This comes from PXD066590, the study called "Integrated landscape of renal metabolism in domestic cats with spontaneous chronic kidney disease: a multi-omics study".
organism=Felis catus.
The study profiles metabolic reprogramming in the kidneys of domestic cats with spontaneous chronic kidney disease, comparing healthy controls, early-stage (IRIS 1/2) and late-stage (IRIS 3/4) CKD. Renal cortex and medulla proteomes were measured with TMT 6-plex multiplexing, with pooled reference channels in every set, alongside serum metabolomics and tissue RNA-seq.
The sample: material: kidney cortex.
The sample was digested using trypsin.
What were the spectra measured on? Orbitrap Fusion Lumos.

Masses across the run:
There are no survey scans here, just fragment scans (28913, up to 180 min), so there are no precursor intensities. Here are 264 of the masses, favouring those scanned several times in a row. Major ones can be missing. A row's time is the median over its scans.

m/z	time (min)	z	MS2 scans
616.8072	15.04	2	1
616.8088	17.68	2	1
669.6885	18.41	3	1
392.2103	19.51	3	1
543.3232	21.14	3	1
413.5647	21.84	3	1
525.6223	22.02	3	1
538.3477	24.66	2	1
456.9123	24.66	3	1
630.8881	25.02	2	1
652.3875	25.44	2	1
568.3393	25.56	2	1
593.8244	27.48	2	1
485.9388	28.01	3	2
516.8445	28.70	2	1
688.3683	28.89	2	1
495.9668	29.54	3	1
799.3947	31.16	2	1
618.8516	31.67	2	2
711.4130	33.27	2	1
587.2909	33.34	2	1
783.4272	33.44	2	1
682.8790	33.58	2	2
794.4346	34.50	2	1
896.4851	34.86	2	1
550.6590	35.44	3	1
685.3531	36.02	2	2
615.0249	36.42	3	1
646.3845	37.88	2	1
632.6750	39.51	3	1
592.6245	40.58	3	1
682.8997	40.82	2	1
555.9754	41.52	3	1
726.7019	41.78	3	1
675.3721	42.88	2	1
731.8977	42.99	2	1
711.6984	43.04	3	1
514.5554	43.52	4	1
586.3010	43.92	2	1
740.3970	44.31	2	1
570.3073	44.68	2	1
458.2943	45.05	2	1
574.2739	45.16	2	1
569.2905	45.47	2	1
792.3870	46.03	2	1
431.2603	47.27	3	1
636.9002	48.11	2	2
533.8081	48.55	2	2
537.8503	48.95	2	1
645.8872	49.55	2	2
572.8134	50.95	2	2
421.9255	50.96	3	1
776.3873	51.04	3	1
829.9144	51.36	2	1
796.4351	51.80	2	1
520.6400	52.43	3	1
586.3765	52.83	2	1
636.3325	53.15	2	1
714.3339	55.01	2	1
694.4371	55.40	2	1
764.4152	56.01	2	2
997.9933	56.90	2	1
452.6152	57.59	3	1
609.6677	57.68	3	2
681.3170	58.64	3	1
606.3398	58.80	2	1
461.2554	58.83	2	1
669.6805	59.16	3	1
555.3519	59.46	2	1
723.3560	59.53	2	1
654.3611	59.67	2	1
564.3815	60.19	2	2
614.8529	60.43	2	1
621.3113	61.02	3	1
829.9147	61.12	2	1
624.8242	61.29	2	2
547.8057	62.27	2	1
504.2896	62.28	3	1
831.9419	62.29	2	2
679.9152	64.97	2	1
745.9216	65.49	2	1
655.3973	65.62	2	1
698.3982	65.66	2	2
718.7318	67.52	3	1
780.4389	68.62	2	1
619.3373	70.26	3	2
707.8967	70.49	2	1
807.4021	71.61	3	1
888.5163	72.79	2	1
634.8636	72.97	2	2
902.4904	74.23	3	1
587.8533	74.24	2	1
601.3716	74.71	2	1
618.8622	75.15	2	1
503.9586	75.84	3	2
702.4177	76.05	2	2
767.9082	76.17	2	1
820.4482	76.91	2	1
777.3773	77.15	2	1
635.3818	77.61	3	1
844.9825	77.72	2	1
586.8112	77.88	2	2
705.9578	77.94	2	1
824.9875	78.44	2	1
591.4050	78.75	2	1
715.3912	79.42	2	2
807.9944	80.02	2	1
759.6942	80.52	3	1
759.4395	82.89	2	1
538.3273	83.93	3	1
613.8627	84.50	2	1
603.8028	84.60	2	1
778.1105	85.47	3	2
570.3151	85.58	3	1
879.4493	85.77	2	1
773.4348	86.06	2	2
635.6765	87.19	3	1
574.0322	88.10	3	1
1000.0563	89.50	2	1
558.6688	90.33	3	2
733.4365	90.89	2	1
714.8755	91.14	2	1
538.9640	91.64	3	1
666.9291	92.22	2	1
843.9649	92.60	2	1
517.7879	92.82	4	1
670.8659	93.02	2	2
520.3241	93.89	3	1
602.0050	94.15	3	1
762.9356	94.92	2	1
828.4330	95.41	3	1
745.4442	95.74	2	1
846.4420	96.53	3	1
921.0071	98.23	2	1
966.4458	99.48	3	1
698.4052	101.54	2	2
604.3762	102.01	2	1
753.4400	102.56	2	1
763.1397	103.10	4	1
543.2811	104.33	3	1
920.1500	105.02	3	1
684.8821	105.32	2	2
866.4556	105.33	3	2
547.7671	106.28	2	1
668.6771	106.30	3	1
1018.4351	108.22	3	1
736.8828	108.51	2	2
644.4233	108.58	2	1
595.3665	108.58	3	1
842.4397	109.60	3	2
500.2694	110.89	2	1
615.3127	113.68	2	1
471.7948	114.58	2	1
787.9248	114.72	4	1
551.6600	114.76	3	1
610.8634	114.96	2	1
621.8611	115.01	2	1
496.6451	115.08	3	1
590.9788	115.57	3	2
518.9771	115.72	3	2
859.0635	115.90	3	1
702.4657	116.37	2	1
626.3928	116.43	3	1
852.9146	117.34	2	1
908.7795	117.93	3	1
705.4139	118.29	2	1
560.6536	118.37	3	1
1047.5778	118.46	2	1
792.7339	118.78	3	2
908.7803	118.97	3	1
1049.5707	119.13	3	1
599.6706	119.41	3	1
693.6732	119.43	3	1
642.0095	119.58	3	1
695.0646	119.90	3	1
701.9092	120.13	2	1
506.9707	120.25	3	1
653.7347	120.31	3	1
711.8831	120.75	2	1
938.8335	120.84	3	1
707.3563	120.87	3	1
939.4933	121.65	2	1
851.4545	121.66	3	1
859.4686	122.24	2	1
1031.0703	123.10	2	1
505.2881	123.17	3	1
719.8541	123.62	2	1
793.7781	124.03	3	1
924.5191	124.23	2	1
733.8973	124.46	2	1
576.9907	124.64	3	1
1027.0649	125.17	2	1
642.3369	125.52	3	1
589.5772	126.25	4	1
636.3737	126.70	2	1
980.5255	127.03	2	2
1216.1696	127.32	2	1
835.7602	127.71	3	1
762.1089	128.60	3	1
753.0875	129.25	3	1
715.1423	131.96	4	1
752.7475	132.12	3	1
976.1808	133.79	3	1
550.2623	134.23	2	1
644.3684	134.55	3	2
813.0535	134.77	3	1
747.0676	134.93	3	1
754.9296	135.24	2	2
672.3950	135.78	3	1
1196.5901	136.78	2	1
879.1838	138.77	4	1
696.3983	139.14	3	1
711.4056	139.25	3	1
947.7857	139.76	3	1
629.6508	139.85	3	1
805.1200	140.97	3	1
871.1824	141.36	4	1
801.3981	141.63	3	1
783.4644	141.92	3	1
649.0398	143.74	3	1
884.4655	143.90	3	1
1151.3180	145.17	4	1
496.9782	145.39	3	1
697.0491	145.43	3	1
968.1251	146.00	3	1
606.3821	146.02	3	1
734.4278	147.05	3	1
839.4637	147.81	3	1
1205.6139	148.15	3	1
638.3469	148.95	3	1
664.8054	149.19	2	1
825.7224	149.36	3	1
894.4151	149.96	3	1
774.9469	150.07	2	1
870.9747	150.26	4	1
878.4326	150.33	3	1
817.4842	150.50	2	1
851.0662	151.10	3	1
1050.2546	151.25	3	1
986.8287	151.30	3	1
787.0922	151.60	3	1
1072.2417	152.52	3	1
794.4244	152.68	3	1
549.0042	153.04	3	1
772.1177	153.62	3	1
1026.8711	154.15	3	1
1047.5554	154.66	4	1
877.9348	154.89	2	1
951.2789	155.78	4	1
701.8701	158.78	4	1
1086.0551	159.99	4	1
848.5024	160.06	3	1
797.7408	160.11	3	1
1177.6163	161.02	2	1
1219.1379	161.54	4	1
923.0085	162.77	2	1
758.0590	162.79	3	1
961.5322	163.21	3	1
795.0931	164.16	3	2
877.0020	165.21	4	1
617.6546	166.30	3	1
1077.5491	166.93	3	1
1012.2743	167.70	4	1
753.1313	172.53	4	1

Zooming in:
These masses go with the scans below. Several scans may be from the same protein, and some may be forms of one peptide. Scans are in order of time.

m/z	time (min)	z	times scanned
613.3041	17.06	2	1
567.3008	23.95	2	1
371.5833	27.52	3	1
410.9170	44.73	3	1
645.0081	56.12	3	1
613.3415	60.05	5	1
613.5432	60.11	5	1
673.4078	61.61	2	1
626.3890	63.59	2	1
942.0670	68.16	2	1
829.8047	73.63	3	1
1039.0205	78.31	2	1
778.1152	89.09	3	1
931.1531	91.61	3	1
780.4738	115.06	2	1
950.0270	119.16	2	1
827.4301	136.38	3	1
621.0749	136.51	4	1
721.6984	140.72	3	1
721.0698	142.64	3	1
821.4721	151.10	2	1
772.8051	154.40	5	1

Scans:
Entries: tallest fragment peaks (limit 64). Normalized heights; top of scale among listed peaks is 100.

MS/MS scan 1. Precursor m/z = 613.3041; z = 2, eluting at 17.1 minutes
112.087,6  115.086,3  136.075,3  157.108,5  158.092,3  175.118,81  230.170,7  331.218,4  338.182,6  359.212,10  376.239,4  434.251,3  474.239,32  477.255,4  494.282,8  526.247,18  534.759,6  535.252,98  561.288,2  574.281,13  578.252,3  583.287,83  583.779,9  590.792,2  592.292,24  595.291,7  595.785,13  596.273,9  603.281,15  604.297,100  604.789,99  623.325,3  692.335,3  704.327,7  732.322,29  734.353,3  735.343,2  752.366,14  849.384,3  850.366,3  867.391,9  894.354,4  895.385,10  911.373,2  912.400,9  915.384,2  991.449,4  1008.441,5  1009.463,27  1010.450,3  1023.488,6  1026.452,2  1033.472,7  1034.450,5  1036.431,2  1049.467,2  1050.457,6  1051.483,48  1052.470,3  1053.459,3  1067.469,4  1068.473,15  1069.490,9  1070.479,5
Plausible peptides:
1) [TMT6plex]-EDEEYRR [99%]
Matched peaks: 604.297 -> p-H2O^2; 604.789 -> p-NH3^2; 175.118 -> y(1); 1051.483 -> b(6); 474.239 -> b(2); 732.322 -> b(4); 526.247 -> b(6)^2; 603.281 -> b(3); 752.366 -> y(5); 895.385 -> b(5); 359.212 -> b(1); 867.391 -> y(6); 494.282 -> y(3); 230.170 -> intact tag; 704.327 -> a(4); 1033.472 -> b(6)-H2O; 1023.488 -> a(6); 112.087 -> imm R-NH3; 157.108 -> y(1)-H2O; 1034.450 -> b(6)-NH3; 331.218 -> y(2); 477.255 -> y(3)-NH3; 849.384 -> y(6)-H2O; 136.075 -> imm Y; 578.252 -> internal EEYR; 850.366 -> y(6)-NH3; 734.353 -> y(5)-H2O; 623.325 -> y(4); 158.092 -> y(1)-NH3; 735.343 -> y(5)-NH3

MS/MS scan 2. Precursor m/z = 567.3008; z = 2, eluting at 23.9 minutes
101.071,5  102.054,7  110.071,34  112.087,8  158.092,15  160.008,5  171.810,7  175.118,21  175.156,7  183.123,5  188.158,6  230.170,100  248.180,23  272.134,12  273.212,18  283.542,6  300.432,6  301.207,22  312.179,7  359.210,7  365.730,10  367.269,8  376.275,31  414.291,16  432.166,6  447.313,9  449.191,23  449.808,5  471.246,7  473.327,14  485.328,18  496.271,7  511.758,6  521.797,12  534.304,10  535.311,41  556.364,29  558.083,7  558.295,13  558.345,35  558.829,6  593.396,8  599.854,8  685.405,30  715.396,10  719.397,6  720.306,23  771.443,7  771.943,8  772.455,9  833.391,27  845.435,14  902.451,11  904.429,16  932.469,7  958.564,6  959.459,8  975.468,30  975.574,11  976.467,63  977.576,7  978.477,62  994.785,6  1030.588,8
Plausible peptides:
1) [TMT6plex]-ALAAEC[Carbamidomethyl]GGR [99%]
Matched peaks: 230.170 -> intact tag; 685.405 -> b(5); 556.364 -> b(4); 833.391 -> y(8); 449.191 -> y(4); 720.306 -> y(7); 301.207 -> b(1); 175.118 -> y(1); 485.328 -> b(3); 273.212 -> a(1); 414.291 -> b(2); 158.092 -> y(1)-NH3; 845.435 -> b(6); 558.295 -> p-H2O^2; 272.134 -> y(3)-NH3; 902.451 -> b(7); 112.087 -> imm R-NH3; 102.054 -> imm E; 432.166 -> y(4)-NH3

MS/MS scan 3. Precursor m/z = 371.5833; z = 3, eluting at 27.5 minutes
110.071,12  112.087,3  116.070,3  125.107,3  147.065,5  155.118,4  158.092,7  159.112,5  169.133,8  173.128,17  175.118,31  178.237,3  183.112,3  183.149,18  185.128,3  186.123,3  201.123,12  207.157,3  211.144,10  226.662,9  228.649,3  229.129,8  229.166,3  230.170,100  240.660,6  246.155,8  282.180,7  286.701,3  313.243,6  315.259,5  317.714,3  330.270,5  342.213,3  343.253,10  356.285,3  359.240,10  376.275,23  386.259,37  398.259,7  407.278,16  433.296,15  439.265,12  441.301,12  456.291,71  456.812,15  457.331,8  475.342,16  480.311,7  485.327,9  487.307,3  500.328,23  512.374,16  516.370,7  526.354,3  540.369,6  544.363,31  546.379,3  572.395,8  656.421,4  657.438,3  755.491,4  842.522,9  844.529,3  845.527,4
Plausible peptides:
1) LSVK[TMT6plex]PLAR [99%]
Matched peaks: 230.170 -> intact tag; 456.291 -> y(4); 544.363 -> internal SVK[TMT6plex]; 175.118 -> y(1); 500.328 -> y(7)^2; 173.128 -> a(2); 407.278 -> y(5)^2; 456.812 -> y(6)^2; 439.265 -> y(4)-NH3; 201.123 -> b(2); 359.240 -> y(3); 246.155 -> y(2); 229.129 -> y(2)-NH3; 282.180 -> b(3)-H2O; 158.092 -> y(1)-NH3; 342.213 -> y(3)-NH3; 228.649 -> y(4)^2; 183.112 -> b(2)-H2O; 112.087 -> imm R-NH3; 526.354 -> internal SVK[TMT6plex]-H2O

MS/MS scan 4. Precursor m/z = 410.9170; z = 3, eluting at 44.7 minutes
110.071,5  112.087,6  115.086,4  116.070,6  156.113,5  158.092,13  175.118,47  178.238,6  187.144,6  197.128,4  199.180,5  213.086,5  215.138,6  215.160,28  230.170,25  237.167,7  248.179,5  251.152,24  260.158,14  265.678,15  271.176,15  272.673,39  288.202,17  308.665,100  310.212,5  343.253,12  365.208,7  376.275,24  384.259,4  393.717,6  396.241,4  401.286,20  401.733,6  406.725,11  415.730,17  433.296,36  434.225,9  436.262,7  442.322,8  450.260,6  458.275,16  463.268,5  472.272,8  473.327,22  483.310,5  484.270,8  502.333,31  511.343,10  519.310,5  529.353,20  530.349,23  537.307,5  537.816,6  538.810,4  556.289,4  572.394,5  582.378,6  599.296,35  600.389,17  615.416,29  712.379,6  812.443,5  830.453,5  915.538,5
Plausible peptides:
1) [TMT6plex]-RDDLTLLR [99%]
Matched peaks: 308.665 -> b(3)^2; 175.118 -> y(1); 599.296 -> b(3)-NH3; 502.333 -> y(4); 615.416 -> y(5); 230.170 -> intact tag; 251.152 -> b(2)^2; 401.286 -> y(3); 288.202 -> y(2); 415.730 -> b(5)^2; 271.176 -> y(2)-NH3; 158.092 -> y(1)-NH3; 406.725 -> b(5)-H2O^2; 472.272 -> b(6)^2; 484.270 -> b(2)-NH3; 365.208 -> b(4)^2; 712.379 -> b(4)-NH3; 187.144 -> internal LT-CO; 112.087 -> imm R-NH3; 215.138 -> internal LT; 463.268 -> b(6)-H2O^2; 830.453 -> b(5); 812.443 -> b(5)-H2O; 384.259 -> y(3)-NH3; 197.128 -> internal LT-H2O

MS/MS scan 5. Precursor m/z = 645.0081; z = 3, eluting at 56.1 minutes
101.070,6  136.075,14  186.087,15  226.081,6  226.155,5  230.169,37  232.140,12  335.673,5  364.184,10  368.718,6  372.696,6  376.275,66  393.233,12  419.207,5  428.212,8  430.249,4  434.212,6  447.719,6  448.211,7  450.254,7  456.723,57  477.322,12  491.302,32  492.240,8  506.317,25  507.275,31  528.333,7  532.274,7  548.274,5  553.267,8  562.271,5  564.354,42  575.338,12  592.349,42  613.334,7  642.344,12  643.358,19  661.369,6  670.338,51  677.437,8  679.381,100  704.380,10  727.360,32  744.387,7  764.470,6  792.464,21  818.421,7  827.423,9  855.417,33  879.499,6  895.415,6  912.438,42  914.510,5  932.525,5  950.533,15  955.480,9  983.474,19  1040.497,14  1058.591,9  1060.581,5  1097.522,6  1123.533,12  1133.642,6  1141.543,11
Plausible peptides:
1) [TMT6plex]-GYGYGQGAGTLSTDK[TMT6plex] [99%]
Matched peaks: 679.381 -> y(4); 376.275 -> y(1); 670.338 -> b(4); 592.349 -> y(3); 912.438 -> b(7); 230.169 -> intact tag; 855.417 -> b(6); 727.360 -> b(5); 491.302 -> y(2); 507.275 -> b(3); 792.464 -> y(5); 983.474 -> b(8); 950.533 -> y(7); 186.087 -> internal GQ; 1040.497 -> b(9); 136.075 -> imm Y; 1123.533 -> b(10)-H2O; 642.344 -> a(4); 1141.543 -> b(10); 955.480 -> a(8); 827.423 -> a(6); 450.254 -> b(2); 101.070 -> imm Q; 895.415 -> b(7)-NH3; 661.369 -> y(4)-H2O; 932.525 -> y(7)-H2O; 1060.581 -> y(9)-H2O

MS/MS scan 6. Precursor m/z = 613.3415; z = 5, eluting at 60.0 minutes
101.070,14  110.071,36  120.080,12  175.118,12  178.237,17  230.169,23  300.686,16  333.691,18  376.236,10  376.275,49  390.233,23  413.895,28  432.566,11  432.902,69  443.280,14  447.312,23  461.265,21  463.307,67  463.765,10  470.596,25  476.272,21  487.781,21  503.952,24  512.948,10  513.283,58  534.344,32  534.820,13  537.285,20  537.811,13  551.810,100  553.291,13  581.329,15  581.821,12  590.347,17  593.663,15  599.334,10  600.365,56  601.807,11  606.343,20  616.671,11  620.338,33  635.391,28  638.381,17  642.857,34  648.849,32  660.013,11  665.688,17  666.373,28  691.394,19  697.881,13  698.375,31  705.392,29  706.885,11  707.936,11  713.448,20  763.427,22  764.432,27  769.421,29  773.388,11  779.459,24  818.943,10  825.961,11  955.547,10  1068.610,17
Plausible peptides:
1) [TMT6plex]-EEK[TMT6plex]EQHGLQLQSEINQLHSK[TMT6plex] [99%]
Matched peaks: 551.810 -> b(5)^2; 432.902 -> b(7)^3; 463.307 -> y(2); 513.283 -> b(9)^3; 600.365 -> y(3); 376.275 -> y(1); 110.071 -> imm H; 642.857 -> y(9)^2; 620.338 -> b(6)^2; 648.849 -> b(7)^2; 698.375 -> y(10)-NH3^2; 769.421 -> b(9)^2; 705.392 -> b(8)^2; 413.895 -> b(6)^3; 470.596 -> b(8)^3; 230.169 -> intact tag; 763.427 -> y(11)^2; 487.781 -> b(4)^2; 713.448 -> y(4); 665.688 -> b(13)^3; 300.686 -> y(3)^2; 593.663 -> b(11)^3; 101.070 -> imm Q; 697.881 -> y(10)-H2O^2; 534.820 -> y(7)^2; 706.885 -> y(10)^2; 825.961 -> b(10)^2; 955.547 -> y(6); 818.943 -> y(12)-NH3^2

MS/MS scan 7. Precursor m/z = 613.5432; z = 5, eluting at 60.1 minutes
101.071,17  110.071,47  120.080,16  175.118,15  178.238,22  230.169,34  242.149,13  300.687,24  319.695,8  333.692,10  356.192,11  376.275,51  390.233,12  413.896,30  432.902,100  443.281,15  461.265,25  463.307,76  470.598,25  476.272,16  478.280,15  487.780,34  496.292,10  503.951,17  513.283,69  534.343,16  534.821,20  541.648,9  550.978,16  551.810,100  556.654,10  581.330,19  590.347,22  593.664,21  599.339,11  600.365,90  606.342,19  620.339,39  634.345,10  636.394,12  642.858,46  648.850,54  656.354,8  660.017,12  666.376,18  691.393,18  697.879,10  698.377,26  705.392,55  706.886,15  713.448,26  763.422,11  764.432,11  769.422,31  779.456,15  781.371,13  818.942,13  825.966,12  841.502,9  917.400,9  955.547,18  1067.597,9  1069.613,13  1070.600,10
Plausible peptides:
1) [TMT6plex]-EEK[TMT6plex]EQHGLQLQSEINQLHSK[TMT6plex] isolated at M+1 [99%]
Matched peaks: 551.810 -> b(5)^2; 432.902 -> b(7)^3; 600.365 -> y(3); 463.307 -> y(2); 513.283 -> b(9)^3; 705.392 -> b(8)^2; 648.850 -> b(7)^2; 376.275 -> y(1); 110.071 -> imm H; 642.858 -> y(9)^2; 620.339 -> b(6)^2; 230.169 -> intact tag; 487.780 -> b(4)^2; 769.422 -> b(9)^2; 413.896 -> b(6)^3; 713.448 -> y(4); 698.377 -> y(10)-NH3^2; 470.598 -> b(8)^3; 300.687 -> y(3)^2; 593.664 -> b(11)^3; 534.821 -> y(7)^2; 955.547 -> y(6); 101.071 -> imm Q; 550.978 -> b(10)^3; 478.280 -> y(6)^2; 706.886 -> y(10)^2; 818.942 -> y(12)-NH3^2; 242.149 -> internal LQ; 825.966 -> b(10)^2; 599.339 -> y(8)^2; 356.192 -> internal INQ; 763.422 -> y(11)^2; 697.879 -> y(10)-H2O^2; 634.345 -> y(9)-NH3^2; 841.502 -> y(5)

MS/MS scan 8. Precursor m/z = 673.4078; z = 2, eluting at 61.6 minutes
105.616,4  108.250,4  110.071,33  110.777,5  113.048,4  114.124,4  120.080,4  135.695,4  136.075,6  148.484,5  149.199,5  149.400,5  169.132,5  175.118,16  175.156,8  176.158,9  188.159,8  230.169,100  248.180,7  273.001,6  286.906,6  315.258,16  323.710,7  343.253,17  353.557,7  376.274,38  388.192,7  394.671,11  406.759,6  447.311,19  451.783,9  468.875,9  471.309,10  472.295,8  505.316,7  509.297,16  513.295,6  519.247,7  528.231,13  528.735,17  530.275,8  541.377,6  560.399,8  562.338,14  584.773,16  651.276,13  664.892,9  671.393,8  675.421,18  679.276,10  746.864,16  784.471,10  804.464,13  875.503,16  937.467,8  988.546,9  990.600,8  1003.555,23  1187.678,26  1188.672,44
Plausible peptides:
1) [TMT6plex]-IQAELGEK[TMT6plex] [99%]
Matched peaks: 230.169 -> intact tag; 376.274 -> y(1); 1003.555 -> y(7); 675.421 -> y(4); 343.253 -> b(1); 875.503 -> y(6); 315.258 -> a(1); 562.338 -> y(3); 804.464 -> y(5); 471.309 -> b(2); 784.471 -> b(5); 664.892 -> p-NH3^2; 671.393 -> b(4); 505.316 -> y(2)

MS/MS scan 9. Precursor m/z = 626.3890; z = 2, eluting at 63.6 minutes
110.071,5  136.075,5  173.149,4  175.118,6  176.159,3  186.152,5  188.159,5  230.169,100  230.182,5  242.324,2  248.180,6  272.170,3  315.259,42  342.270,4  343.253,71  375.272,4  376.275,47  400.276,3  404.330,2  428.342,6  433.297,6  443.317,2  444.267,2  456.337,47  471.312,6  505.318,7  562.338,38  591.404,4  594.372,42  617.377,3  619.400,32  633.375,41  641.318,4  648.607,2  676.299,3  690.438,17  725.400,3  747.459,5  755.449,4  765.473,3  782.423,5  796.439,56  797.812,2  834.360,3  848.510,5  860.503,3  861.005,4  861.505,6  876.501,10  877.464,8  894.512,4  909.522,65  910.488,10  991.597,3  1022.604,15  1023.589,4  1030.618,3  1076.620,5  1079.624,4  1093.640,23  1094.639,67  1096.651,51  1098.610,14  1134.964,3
Plausible peptides:
1) [TMT6plex]-IIYAGEK[TMT6plex] [99%]
Matched peaks: 230.169 -> intact tag; 343.253 -> b(1); 909.522 -> y(6); 796.439 -> y(5); 456.337 -> b(2); 376.275 -> y(1); 315.259 -> a(1); 633.375 -> y(4); 562.338 -> y(3); 619.400 -> b(3); 690.438 -> b(4); 876.501 -> b(6); 505.318 -> y(2); 428.342 -> a(2); 747.459 -> b(5); 848.510 -> a(6); 136.075 -> imm Y; 591.404 -> a(3); 617.377 -> p-H2O^2

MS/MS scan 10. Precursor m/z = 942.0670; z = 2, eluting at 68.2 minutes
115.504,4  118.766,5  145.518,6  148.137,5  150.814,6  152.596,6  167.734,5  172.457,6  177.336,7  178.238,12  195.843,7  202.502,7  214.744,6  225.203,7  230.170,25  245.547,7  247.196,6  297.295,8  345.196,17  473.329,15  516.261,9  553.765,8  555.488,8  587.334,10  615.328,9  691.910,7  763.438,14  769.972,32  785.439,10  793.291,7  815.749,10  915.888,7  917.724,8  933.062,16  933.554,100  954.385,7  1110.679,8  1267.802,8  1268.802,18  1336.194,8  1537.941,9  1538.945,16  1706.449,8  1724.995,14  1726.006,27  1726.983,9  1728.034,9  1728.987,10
Plausible peptides:
1) [TMT6plex]-DGNVGLIQLNRPK[TMT6plex] isolated at M+1 [65%]
Matched peaks: 230.170 -> intact tag; 1268.802 -> y(9)+i; 345.196 -> b(1); 1538.945 -> y(12)+i; 933.062 -> p-NH3^2; 473.329 -> y(2); 587.334 -> a(4); 785.439 -> b(6); 516.261 -> b(3); 1537.941 -> y(12); 615.328 -> b(4); 1267.802 -> y(9)

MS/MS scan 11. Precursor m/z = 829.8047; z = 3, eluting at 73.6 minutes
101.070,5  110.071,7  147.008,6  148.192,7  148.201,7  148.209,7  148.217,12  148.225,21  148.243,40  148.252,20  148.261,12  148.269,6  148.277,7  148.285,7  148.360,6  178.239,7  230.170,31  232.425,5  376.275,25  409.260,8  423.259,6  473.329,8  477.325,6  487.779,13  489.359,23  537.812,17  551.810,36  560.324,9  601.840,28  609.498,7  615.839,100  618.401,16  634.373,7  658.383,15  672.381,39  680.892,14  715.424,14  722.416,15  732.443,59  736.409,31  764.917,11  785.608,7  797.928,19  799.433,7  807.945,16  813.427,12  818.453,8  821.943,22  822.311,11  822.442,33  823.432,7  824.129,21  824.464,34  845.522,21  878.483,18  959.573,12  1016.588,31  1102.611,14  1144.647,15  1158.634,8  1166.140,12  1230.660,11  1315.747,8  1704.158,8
Plausible peptides:
1) [TMT6plex]-EK[TMT6plex]EEQQLQGNINELK[TMT6plex] [98%]
Matched peaks: 615.839 -> b(6)^2; 732.443 -> y(4); 672.381 -> b(7)^2; 551.810 -> b(5)^2; 824.464 -> p-NH3^3+i; 822.442 -> b(10)^2+i; 230.170 -> intact tag; 736.409 -> b(8)^2; 1016.588 -> y(7); 376.275 -> y(1); 489.359 -> y(2); 821.943 -> b(10)^2; 824.129 -> p-NH3^3; 878.483 -> b(11)^2; 618.401 -> y(3); 1144.647 -> y(8); 1102.611 -> b(5); 487.779 -> b(4)^2; 813.427 -> b(10)-NH3^2; 959.573 -> y(6); 764.917 -> b(9)^2; 1230.660 -> b(6); 423.259 -> b(3)^2; 101.070 -> imm Q

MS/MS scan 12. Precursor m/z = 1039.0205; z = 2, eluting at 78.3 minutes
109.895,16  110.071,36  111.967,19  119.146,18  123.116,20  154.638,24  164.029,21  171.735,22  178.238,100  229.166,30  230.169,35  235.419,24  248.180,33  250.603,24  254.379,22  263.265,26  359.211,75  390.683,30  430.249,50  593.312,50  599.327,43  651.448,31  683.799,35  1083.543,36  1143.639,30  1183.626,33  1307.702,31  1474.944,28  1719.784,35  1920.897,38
Plausible peptides:
1) [TMT6plex]-EAYMGNVLQGGEGQAPAR [90%]
Matched peaks: 359.211 -> b(1); 593.312 -> b(3); 430.249 -> b(2); 599.327 -> y(6); 1083.543 -> y(11); 230.169 -> intact tag

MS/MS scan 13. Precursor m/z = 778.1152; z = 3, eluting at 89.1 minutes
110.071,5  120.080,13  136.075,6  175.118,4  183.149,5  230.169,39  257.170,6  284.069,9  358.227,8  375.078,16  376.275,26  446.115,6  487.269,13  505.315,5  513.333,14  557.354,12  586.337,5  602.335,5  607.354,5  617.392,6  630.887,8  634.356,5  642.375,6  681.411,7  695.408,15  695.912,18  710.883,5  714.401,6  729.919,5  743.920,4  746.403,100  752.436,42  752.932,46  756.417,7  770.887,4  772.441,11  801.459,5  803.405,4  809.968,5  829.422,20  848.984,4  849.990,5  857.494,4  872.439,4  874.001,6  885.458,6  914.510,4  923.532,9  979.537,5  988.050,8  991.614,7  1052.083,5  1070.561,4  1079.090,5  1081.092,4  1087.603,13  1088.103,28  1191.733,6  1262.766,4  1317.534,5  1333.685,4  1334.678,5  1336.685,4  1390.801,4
Plausible peptides:
1) [TMT6plex]-QEVQDLQASLK[TMT6plex]EEK[TMT6plex] [99%]
Matched peaks: 230.169 -> intact tag; 376.275 -> y(1); 829.422 -> b(5); 695.912 -> y(8)^2; 487.269 -> b(2); 772.441 -> p-NH3^3; 923.532 -> y(12)^2; 988.050 -> y(13)^2; 358.227 -> b(1); 991.614 -> y(4); 874.001 -> y(11)^2; 714.401 -> b(4); 1191.733 -> y(6); 849.990 -> b(11)^2; 801.459 -> y(10)-NH3^2; 634.356 -> y(3); 809.968 -> y(10)^2; 979.537 -> y(13)-NH3^2; 505.315 -> y(2); 586.337 -> b(3); 1070.561 -> b(7); 914.510 -> b(12)^2; 1262.766 -> y(7)

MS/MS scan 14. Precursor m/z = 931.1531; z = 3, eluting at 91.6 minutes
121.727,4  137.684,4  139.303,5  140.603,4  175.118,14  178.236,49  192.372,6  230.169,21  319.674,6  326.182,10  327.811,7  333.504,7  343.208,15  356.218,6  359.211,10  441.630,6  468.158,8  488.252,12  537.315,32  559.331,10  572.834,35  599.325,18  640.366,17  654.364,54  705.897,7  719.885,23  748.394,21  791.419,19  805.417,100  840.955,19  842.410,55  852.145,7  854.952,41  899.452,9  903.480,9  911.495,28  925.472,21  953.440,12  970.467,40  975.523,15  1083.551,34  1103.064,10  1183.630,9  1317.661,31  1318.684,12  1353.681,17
Compared with scan 12, the neutral mass is about 714.41 Da heavier. The peaks in common include that scan's b(1), y(6) and y(11).
Plausible peptides:
1) [TMT6plex]-EEVK[TMT6plex]EAYMGNVLQGGEGQAPAR [99%]
Matched peaks: 805.417 -> b(10)^2; 842.410 -> y(9); 654.364 -> b(7)^2; 854.952 -> b(11)^2; 970.467 -> y(10); 572.834 -> b(6)^2; 1083.551 -> y(11); 537.315 -> b(5)^2; 911.495 -> b(12)^2; 719.885 -> b(8)^2; 925.472 -> p-NH3^3; 748.394 -> b(9)^2; 230.169 -> intact tag; 599.325 -> y(6); 1353.681 -> y(14); 975.523 -> b(13)^2; 343.208 -> y(3); 175.118 -> y(1); 488.252 -> b(2); 953.440 -> y(10)-NH3; 326.182 -> y(3)-NH3; 1103.064 -> y(19)^2; 559.331 -> a(3); 359.211 -> b(1)

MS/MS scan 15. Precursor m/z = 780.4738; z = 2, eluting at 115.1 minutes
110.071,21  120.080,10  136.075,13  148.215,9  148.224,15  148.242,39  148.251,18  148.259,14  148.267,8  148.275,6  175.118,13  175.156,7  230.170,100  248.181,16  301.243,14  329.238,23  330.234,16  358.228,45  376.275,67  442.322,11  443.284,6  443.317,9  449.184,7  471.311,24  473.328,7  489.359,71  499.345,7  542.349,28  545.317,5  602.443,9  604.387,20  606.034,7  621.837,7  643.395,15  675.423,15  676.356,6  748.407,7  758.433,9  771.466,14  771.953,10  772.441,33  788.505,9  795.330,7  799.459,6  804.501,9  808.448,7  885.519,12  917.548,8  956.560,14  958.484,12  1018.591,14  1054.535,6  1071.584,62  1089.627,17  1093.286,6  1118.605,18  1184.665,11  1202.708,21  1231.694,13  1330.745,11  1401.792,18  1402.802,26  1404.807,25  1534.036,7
Plausible peptides:
1) [TMT6plex]-QLATEIADIK[TMT6plex] [99%]
Matched peaks: 230.170 -> intact tag; 489.359 -> y(2); 376.275 -> y(1); 1071.584 -> b(8); 358.228 -> b(1); 772.441 -> b(5); 542.349 -> b(3); 471.311 -> b(2); 1202.708 -> y(9); 604.387 -> y(3); 1089.627 -> y(8); 330.234 -> a(1); 675.423 -> y(4); 643.395 -> b(4); 771.466 -> p-H2O^2; 1018.591 -> y(7); 956.560 -> b(7); 885.519 -> b(6); 1184.665 -> b(9); 771.953 -> p-NH3^2; 788.505 -> y(5); 443.317 -> a(2); 917.548 -> y(6); 545.317 -> y(8)^2

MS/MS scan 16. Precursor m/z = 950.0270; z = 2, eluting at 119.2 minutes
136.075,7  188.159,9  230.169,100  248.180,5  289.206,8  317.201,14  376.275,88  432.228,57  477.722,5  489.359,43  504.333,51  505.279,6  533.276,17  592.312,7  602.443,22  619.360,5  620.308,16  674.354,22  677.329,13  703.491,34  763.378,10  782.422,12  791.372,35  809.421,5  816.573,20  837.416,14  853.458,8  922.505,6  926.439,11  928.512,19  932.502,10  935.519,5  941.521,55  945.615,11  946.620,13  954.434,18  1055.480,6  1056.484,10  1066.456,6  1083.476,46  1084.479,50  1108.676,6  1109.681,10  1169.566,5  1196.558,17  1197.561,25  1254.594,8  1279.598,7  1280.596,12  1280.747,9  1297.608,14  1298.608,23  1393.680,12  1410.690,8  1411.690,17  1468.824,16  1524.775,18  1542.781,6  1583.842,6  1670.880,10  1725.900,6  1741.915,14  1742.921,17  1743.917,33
Plausible peptides:
1) [TMT6plex]-SDTSGNYEITLLK[TMT6plex] [99%]
Matched peaks: 230.169 -> intact tag; 376.275 -> y(1); 432.228 -> b(2); 1084.479 -> b(8)+i; 1083.476 -> b(8); 489.359 -> y(2); 791.372 -> b(6); 703.491 -> y(4); 602.443 -> y(3); 816.573 -> y(5); 954.434 -> b(7); 533.276 -> b(3); 1196.558 -> b(9); 620.308 -> b(4); 1297.608 -> b(10); 317.201 -> b(1); 946.620 -> y(6)+i; 677.329 -> b(5); 945.615 -> y(6); 926.439 -> a(7); 763.378 -> a(6); 1410.690 -> b(11); 289.206 -> a(1); 592.312 -> a(4); 136.075 -> imm Y; 1279.598 -> b(10)-H2O; 1108.676 -> y(7); 1055.480 -> a(8); 1066.456 -> b(8)-NH3; 505.279 -> a(3)

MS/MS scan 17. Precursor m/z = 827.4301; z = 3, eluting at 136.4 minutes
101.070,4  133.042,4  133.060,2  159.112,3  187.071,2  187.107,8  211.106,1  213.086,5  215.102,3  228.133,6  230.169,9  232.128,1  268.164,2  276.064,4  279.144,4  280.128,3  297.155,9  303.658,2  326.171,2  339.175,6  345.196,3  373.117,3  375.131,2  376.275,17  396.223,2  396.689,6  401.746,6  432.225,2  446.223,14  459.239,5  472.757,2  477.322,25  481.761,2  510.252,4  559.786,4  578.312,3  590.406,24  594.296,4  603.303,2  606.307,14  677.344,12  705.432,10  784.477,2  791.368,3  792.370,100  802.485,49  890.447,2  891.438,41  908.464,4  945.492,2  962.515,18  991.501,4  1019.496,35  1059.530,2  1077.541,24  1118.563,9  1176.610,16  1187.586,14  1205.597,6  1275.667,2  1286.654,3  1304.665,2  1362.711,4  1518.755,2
Plausible peptides:
1) [TMT6plex]-DNFADVQVSVVDC[Carbamidomethyl]PDLTK[TMT6plex] [99%]
Matched peaks: 792.370 -> b(5); 802.485 -> y(5); 891.438 -> b(6); 1019.496 -> b(7); 477.322 -> y(2); 590.406 -> y(3); 1077.541 -> y(7); 962.515 -> y(6); 376.275 -> y(1); 1176.610 -> y(8); 1187.586 -> b(9)-H2O; 606.307 -> b(3); 677.344 -> b(4); 705.432 -> y(4); 230.169 -> intact tag; 1118.563 -> b(8); 187.107 -> internal VS; 1205.597 -> b(9); 401.746 -> y(5)^2; 228.133 -> internal VQ; 459.239 -> b(2); 213.086 -> internal PD; 1362.711 -> y(10); 101.070 -> imm Q; 133.042 -> imm C(cam); 991.501 -> a(7); 276.064 -> internal DC[Carbamidomethyl]; 159.112 -> internal VS-CO; 345.196 -> b(1); 215.102 -> internal DV; 1286.654 -> b(10)-H2O; 373.117 -> internal DC[Carbamidomethyl]P; 578.312 -> a(3); 1304.665 -> b(10); 375.131 -> internal VDC[Carbamidomethyl]; 481.761 -> y(6)^2; 1059.530 -> y(7)-H2O; 1275.667 -> y(9); 472.757 -> y(6)-H2O^2; 784.477 -> y(5)-H2O; 945.492 -> y(6)-NH3; 187.071 -> internal AD; 326.171 -> internal PDL; 1518.755 -> b(12)

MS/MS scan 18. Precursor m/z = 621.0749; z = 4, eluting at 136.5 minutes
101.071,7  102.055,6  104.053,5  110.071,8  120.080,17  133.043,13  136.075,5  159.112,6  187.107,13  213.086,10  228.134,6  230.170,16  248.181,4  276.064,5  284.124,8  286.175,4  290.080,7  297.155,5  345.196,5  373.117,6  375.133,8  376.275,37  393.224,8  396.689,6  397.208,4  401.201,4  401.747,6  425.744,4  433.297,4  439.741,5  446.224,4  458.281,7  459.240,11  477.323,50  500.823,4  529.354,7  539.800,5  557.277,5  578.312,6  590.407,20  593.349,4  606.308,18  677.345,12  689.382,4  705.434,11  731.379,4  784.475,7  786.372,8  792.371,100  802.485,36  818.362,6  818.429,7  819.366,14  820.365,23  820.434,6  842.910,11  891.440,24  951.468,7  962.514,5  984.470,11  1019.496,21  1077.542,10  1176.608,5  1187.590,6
Plausible peptides:
1) [TMT6plex]-DNFADVQVSVVDC[Carbamidomethyl]PDLTK[TMT6plex] isolated at M+1 [99%]
Matched peaks: 792.371 -> b(5); 477.323 -> y(2); 376.275 -> y(1); 802.485 -> y(5); 891.440 -> b(6); 1019.496 -> b(7); 590.407 -> y(3); 606.308 -> b(3); 120.080 -> imm F; 230.170 -> intact tag; 133.043 -> imm C(cam); 187.107 -> internal VS; 677.345 -> b(4); 705.434 -> y(4); 459.240 -> b(2); 213.086 -> internal PD; 1077.542 -> y(7); 375.133 -> internal VDC[Carbamidomethyl]; 784.475 -> y(5)-H2O; 101.071 -> imm Q; 1187.590 -> b(9)-H2O; 578.312 -> a(3); 401.747 -> y(5)^2; 159.112 -> internal VS-CO; 373.117 -> internal DC[Carbamidomethyl]P; 228.134 -> internal VQ; 345.196 -> b(1); 276.064 -> internal DC[Carbamidomethyl]; 962.514 -> y(6); 1176.608 -> y(8); 286.175 -> internal VSV; 401.201 -> internal SVVD

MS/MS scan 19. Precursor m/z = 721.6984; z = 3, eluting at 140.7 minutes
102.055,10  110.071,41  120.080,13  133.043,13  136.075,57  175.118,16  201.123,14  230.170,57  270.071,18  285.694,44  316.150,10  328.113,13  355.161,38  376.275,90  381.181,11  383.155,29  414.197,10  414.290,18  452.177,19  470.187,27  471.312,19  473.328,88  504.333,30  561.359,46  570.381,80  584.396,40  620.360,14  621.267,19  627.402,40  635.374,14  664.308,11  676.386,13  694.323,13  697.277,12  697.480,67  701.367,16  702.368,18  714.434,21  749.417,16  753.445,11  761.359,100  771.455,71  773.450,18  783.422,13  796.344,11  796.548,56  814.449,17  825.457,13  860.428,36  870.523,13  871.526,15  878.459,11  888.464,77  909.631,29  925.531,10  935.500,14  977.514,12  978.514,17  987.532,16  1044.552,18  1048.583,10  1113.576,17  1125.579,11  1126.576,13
Plausible peptides:
1) [TMT6plex]-ALFPDDVGC[Carbamidomethyl]VVPSEC[Carbamidomethyl]LR [99%]
Matched peaks: 761.359 -> y(6); 888.464 -> b(6); 230.170 -> intact tag; 561.359 -> b(3); 860.428 -> y(7); 414.290 -> b(2); 1044.552 -> b(8); 175.118 -> y(1); 987.532 -> b(7); 328.113 -> internal PDD; 133.043 -> imm C(cam); 120.080 -> imm F; 381.181 -> y(6)^2; 664.308 -> y(5); 102.055 -> imm E

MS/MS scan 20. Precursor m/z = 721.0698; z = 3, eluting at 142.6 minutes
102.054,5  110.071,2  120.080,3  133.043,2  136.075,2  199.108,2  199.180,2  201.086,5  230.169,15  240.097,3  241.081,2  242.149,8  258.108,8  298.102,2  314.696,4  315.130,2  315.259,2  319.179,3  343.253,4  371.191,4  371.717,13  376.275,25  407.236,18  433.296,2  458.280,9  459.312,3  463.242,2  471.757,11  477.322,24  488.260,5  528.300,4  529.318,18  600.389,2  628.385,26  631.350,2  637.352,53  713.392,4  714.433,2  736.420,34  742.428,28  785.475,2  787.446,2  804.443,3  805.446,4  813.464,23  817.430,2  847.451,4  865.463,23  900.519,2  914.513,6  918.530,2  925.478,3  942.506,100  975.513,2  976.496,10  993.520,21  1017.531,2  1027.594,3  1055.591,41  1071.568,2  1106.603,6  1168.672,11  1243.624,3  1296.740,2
Plausible peptides:
1) [TMT6plex]-IDAVNAEIIQEVC[Carbamidomethyl]TK[TMT6plex] [99%]
Matched peaks: 942.506 -> b(7); 637.352 -> y(3); 1055.591 -> b(8); 736.420 -> y(4); 742.428 -> b(5); 628.385 -> b(4); 376.275 -> y(1); 477.322 -> y(2); 813.464 -> b(6); 865.463 -> y(5); 993.520 -> y(6); 529.318 -> b(3); 230.169 -> intact tag; 1168.672 -> b(9); 976.496 -> y(6)-NH3; 458.280 -> b(2); 258.108 -> internal QE; 242.149 -> internal IQ; 914.513 -> a(7); 1106.603 -> y(7); 488.260 -> y(6)-H2O^2; 201.086 -> internal AE; 102.054 -> imm E; 371.191 -> internal IQE; 343.253 -> b(1); 847.451 -> y(5)-H2O; 319.179 -> y(3)^2; 1027.594 -> a(8); 925.478 -> b(7)-NH3; 459.312 -> y(2)-H2O; 240.097 -> internal QE-H2O; 133.043 -> imm C(cam); 975.513 -> y(6)-H2O; 1296.740 -> b(10); 785.475 -> a(6); 714.433 -> a(5); 315.130 -> internal NAE; 315.259 -> a(1); 600.389 -> a(4)

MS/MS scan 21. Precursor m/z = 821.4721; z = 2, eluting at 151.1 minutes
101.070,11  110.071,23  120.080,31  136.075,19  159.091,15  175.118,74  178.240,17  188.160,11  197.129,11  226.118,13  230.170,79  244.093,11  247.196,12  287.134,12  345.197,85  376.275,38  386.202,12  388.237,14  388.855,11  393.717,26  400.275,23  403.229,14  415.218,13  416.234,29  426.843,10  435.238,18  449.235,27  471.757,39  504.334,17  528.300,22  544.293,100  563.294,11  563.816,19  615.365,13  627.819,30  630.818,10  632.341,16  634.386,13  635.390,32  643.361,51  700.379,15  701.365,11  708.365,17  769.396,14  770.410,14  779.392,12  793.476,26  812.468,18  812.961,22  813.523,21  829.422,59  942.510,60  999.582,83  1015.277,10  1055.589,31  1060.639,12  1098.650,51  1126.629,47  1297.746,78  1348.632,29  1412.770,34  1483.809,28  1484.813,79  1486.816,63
Plausible peptides:
1) [TMT6plex]-DAQVGELLALVER [99%]
Matched peaks: 544.293 -> b(3); 345.197 -> b(1); 999.582 -> y(9); 230.170 -> intact tag; 1297.746 -> y(12); 175.118 -> y(1); 942.510 -> b(7); 829.422 -> b(6); 1098.650 -> y(10); 643.361 -> b(4); 1126.629 -> b(9); 1055.589 -> b(8); 416.234 -> b(2); 812.961 -> p-NH3^2; 813.523 -> y(7); 812.468 -> p-H2O^2; 700.379 -> b(5); 388.237 -> a(2); 403.229 -> y(3); 615.365 -> a(4); 386.202 -> y(3)-NH3; 287.134 -> y(2)-NH3; 101.070 -> imm Q

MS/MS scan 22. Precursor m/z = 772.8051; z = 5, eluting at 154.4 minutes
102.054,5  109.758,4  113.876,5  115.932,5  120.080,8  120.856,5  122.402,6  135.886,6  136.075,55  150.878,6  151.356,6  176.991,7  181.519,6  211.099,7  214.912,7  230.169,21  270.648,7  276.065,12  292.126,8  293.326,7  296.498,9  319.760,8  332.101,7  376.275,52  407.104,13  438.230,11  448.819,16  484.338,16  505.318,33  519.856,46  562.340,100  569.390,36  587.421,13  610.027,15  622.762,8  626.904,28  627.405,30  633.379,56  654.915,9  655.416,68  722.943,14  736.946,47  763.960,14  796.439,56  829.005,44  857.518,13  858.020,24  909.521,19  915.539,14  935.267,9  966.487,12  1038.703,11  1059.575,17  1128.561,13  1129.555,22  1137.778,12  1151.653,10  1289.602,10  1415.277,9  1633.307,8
Relative to scan 9, this peptide measures about 2608.23 Da heavier. The peaks in common include that scan's y(1), y(2), y(3), y(4), y(5) and y(6).
Plausible peptides:
1) [TMT6plex]-K[TMT6plex]PVIAAVN[Deamidated]GYALGGGC[Carbamidomethyl]ELAMMC[Carbamidomethyl]DIIYAGEK[TMT6plex] [99%]
Matched peaks: 562.340 -> y(3); 655.416 -> b(9)^2; 796.439 -> y(5); 633.379 -> y(4); 136.075 -> imm Y; 376.275 -> y(1); 736.946 -> b(10)^2; 519.856 -> b(6)^2; 829.005 -> b(12)^2; 569.390 -> b(7)^2; 505.318 -> y(2); 627.405 -> b(8)^2+i; 626.904 -> b(8)^2; 858.020 -> b(13)^2+i; 230.169 -> intact tag; 909.521 -> y(6); 484.338 -> b(5)^2; 448.819 -> b(4)^2; 407.104 -> internal MC[Carbamidomethyl]D; 587.421 -> b(1); 857.518 -> b(13)^2; 276.065 -> internal C[Carbamidomethyl]D; 1137.778 -> b(7); 1038.703 -> b(6); 292.126 -> internal GYA; 332.101 -> internal GGGC[Carbamidomethyl]; 102.054 -> imm E

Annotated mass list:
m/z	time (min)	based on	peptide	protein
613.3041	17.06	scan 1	[TMT6plex]-EDEEYRR	ACAT1
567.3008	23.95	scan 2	[TMT6plex]-ALAAEC[Carbamidomethyl]GGR	AIG1-type G domain-containing protein (A0ABI8AA77)
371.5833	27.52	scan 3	LSVK[TMT6plex]PLAR	ACAT1
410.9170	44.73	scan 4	[TMT6plex]-RDDLTLLR	EEA1
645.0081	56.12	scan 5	[TMT6plex]-GYGYGQGAGTLSTDK[TMT6plex]	CSRP1
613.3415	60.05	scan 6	[TMT6plex]-EEK[TMT6plex]EQHGLQLQSEINQLHSK[TMT6plex]	EEA1
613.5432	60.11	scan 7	[TMT6plex]-EEK[TMT6plex]EQHGLQLQSEINQLHSK[TMT6plex] isolated at M+1	EEA1
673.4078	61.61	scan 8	[TMT6plex]-IQAELGEK[TMT6plex]	EEA1
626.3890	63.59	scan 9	[TMT6plex]-IIYAGEK[TMT6plex]	Enoyl-CoA hydratase, mitochondrial (A0ABI7X9J1)
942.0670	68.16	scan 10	[TMT6plex]-DGNVGLIQLNRPK[TMT6plex] isolated at M+1 (uncertain)	Enoyl-CoA hydratase, mitochondrial (A0ABI7X9J1), if the peptide is right
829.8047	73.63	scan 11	[TMT6plex]-EK[TMT6plex]EEQQLQGNINELK[TMT6plex]	EEA1
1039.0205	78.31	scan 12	[TMT6plex]-EAYMGNVLQGGEGQAPAR	ACAT1
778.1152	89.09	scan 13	[TMT6plex]-QEVQDLQASLK[TMT6plex]EEK[TMT6plex]	EEA1
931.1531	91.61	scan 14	[TMT6plex]-EEVK[TMT6plex]EAYMGNVLQGGEGQAPAR	ACAT1
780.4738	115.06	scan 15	[TMT6plex]-QLATEIADIK[TMT6plex]	EEA1
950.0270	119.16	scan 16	[TMT6plex]-SDTSGNYEITLLK[TMT6plex]	ANXA3
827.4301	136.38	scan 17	[TMT6plex]-DNFADVQVSVVDC[Carbamidomethyl]PDLTK[TMT6plex]	CD1H11orf54
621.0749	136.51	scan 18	[TMT6plex]-DNFADVQVSVVDC[Carbamidomethyl]PDLTK[TMT6plex] isolated at M+1	CD1H11orf54
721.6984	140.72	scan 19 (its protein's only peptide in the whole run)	[TMT6plex]-ALFPDDVGC[Carbamidomethyl]VVPSEC[Carbamidomethyl]LR	SPNS2 (rests on one peptide)
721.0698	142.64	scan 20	[TMT6plex]-IDAVNAEIIQEVC[Carbamidomethyl]TK[TMT6plex]	PMPCB
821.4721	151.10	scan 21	[TMT6plex]-DAQVGELLALVER	AIG1-type G domain-containing protein (A0ABI8AA77)
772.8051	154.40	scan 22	[TMT6plex]-K[TMT6plex]PVIAAVN[Deamidated]GYALGGGC[Carbamidomethyl]ELAMMC[Carbamidomethyl]DIIYAGEK[TMT6plex]	Enoyl-CoA hydratase, mitochondrial (A0ABI7X9J1)

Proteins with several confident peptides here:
- Scans 1, 3, 12 and 14: 4 peptides of Acetyl-CoA acetyltransferase, mitochondrial (ACAT1, A0ABI7XE45). These scans cover residues 84-105, 252-258 and 304-311 of its 427 residues.
- Scans 2 and 21: 2 peptides of AIG1-type G domain-containing protein (LOC101094088, A0ABI8AA77). These scans cover residues 238-246 and 260-272 of its 362 residues.
- Scans 4, 6, 7, 8, 11, 13 and 15: 6 peptides of Early endosome antigen 1 (EEA1, A0ABI7XHW7). These scans cover residues 81-102, 166-175, 362-369, 402-421 and 958-972 of its 1418 residues.
- Scans 9 and 22: 2 peptides of Enoyl-CoA hydratase, mitochondrial (A0ABI7X9J1). These scans cover residues 352-381 of its 514 residues. Scan 10 may belong here too.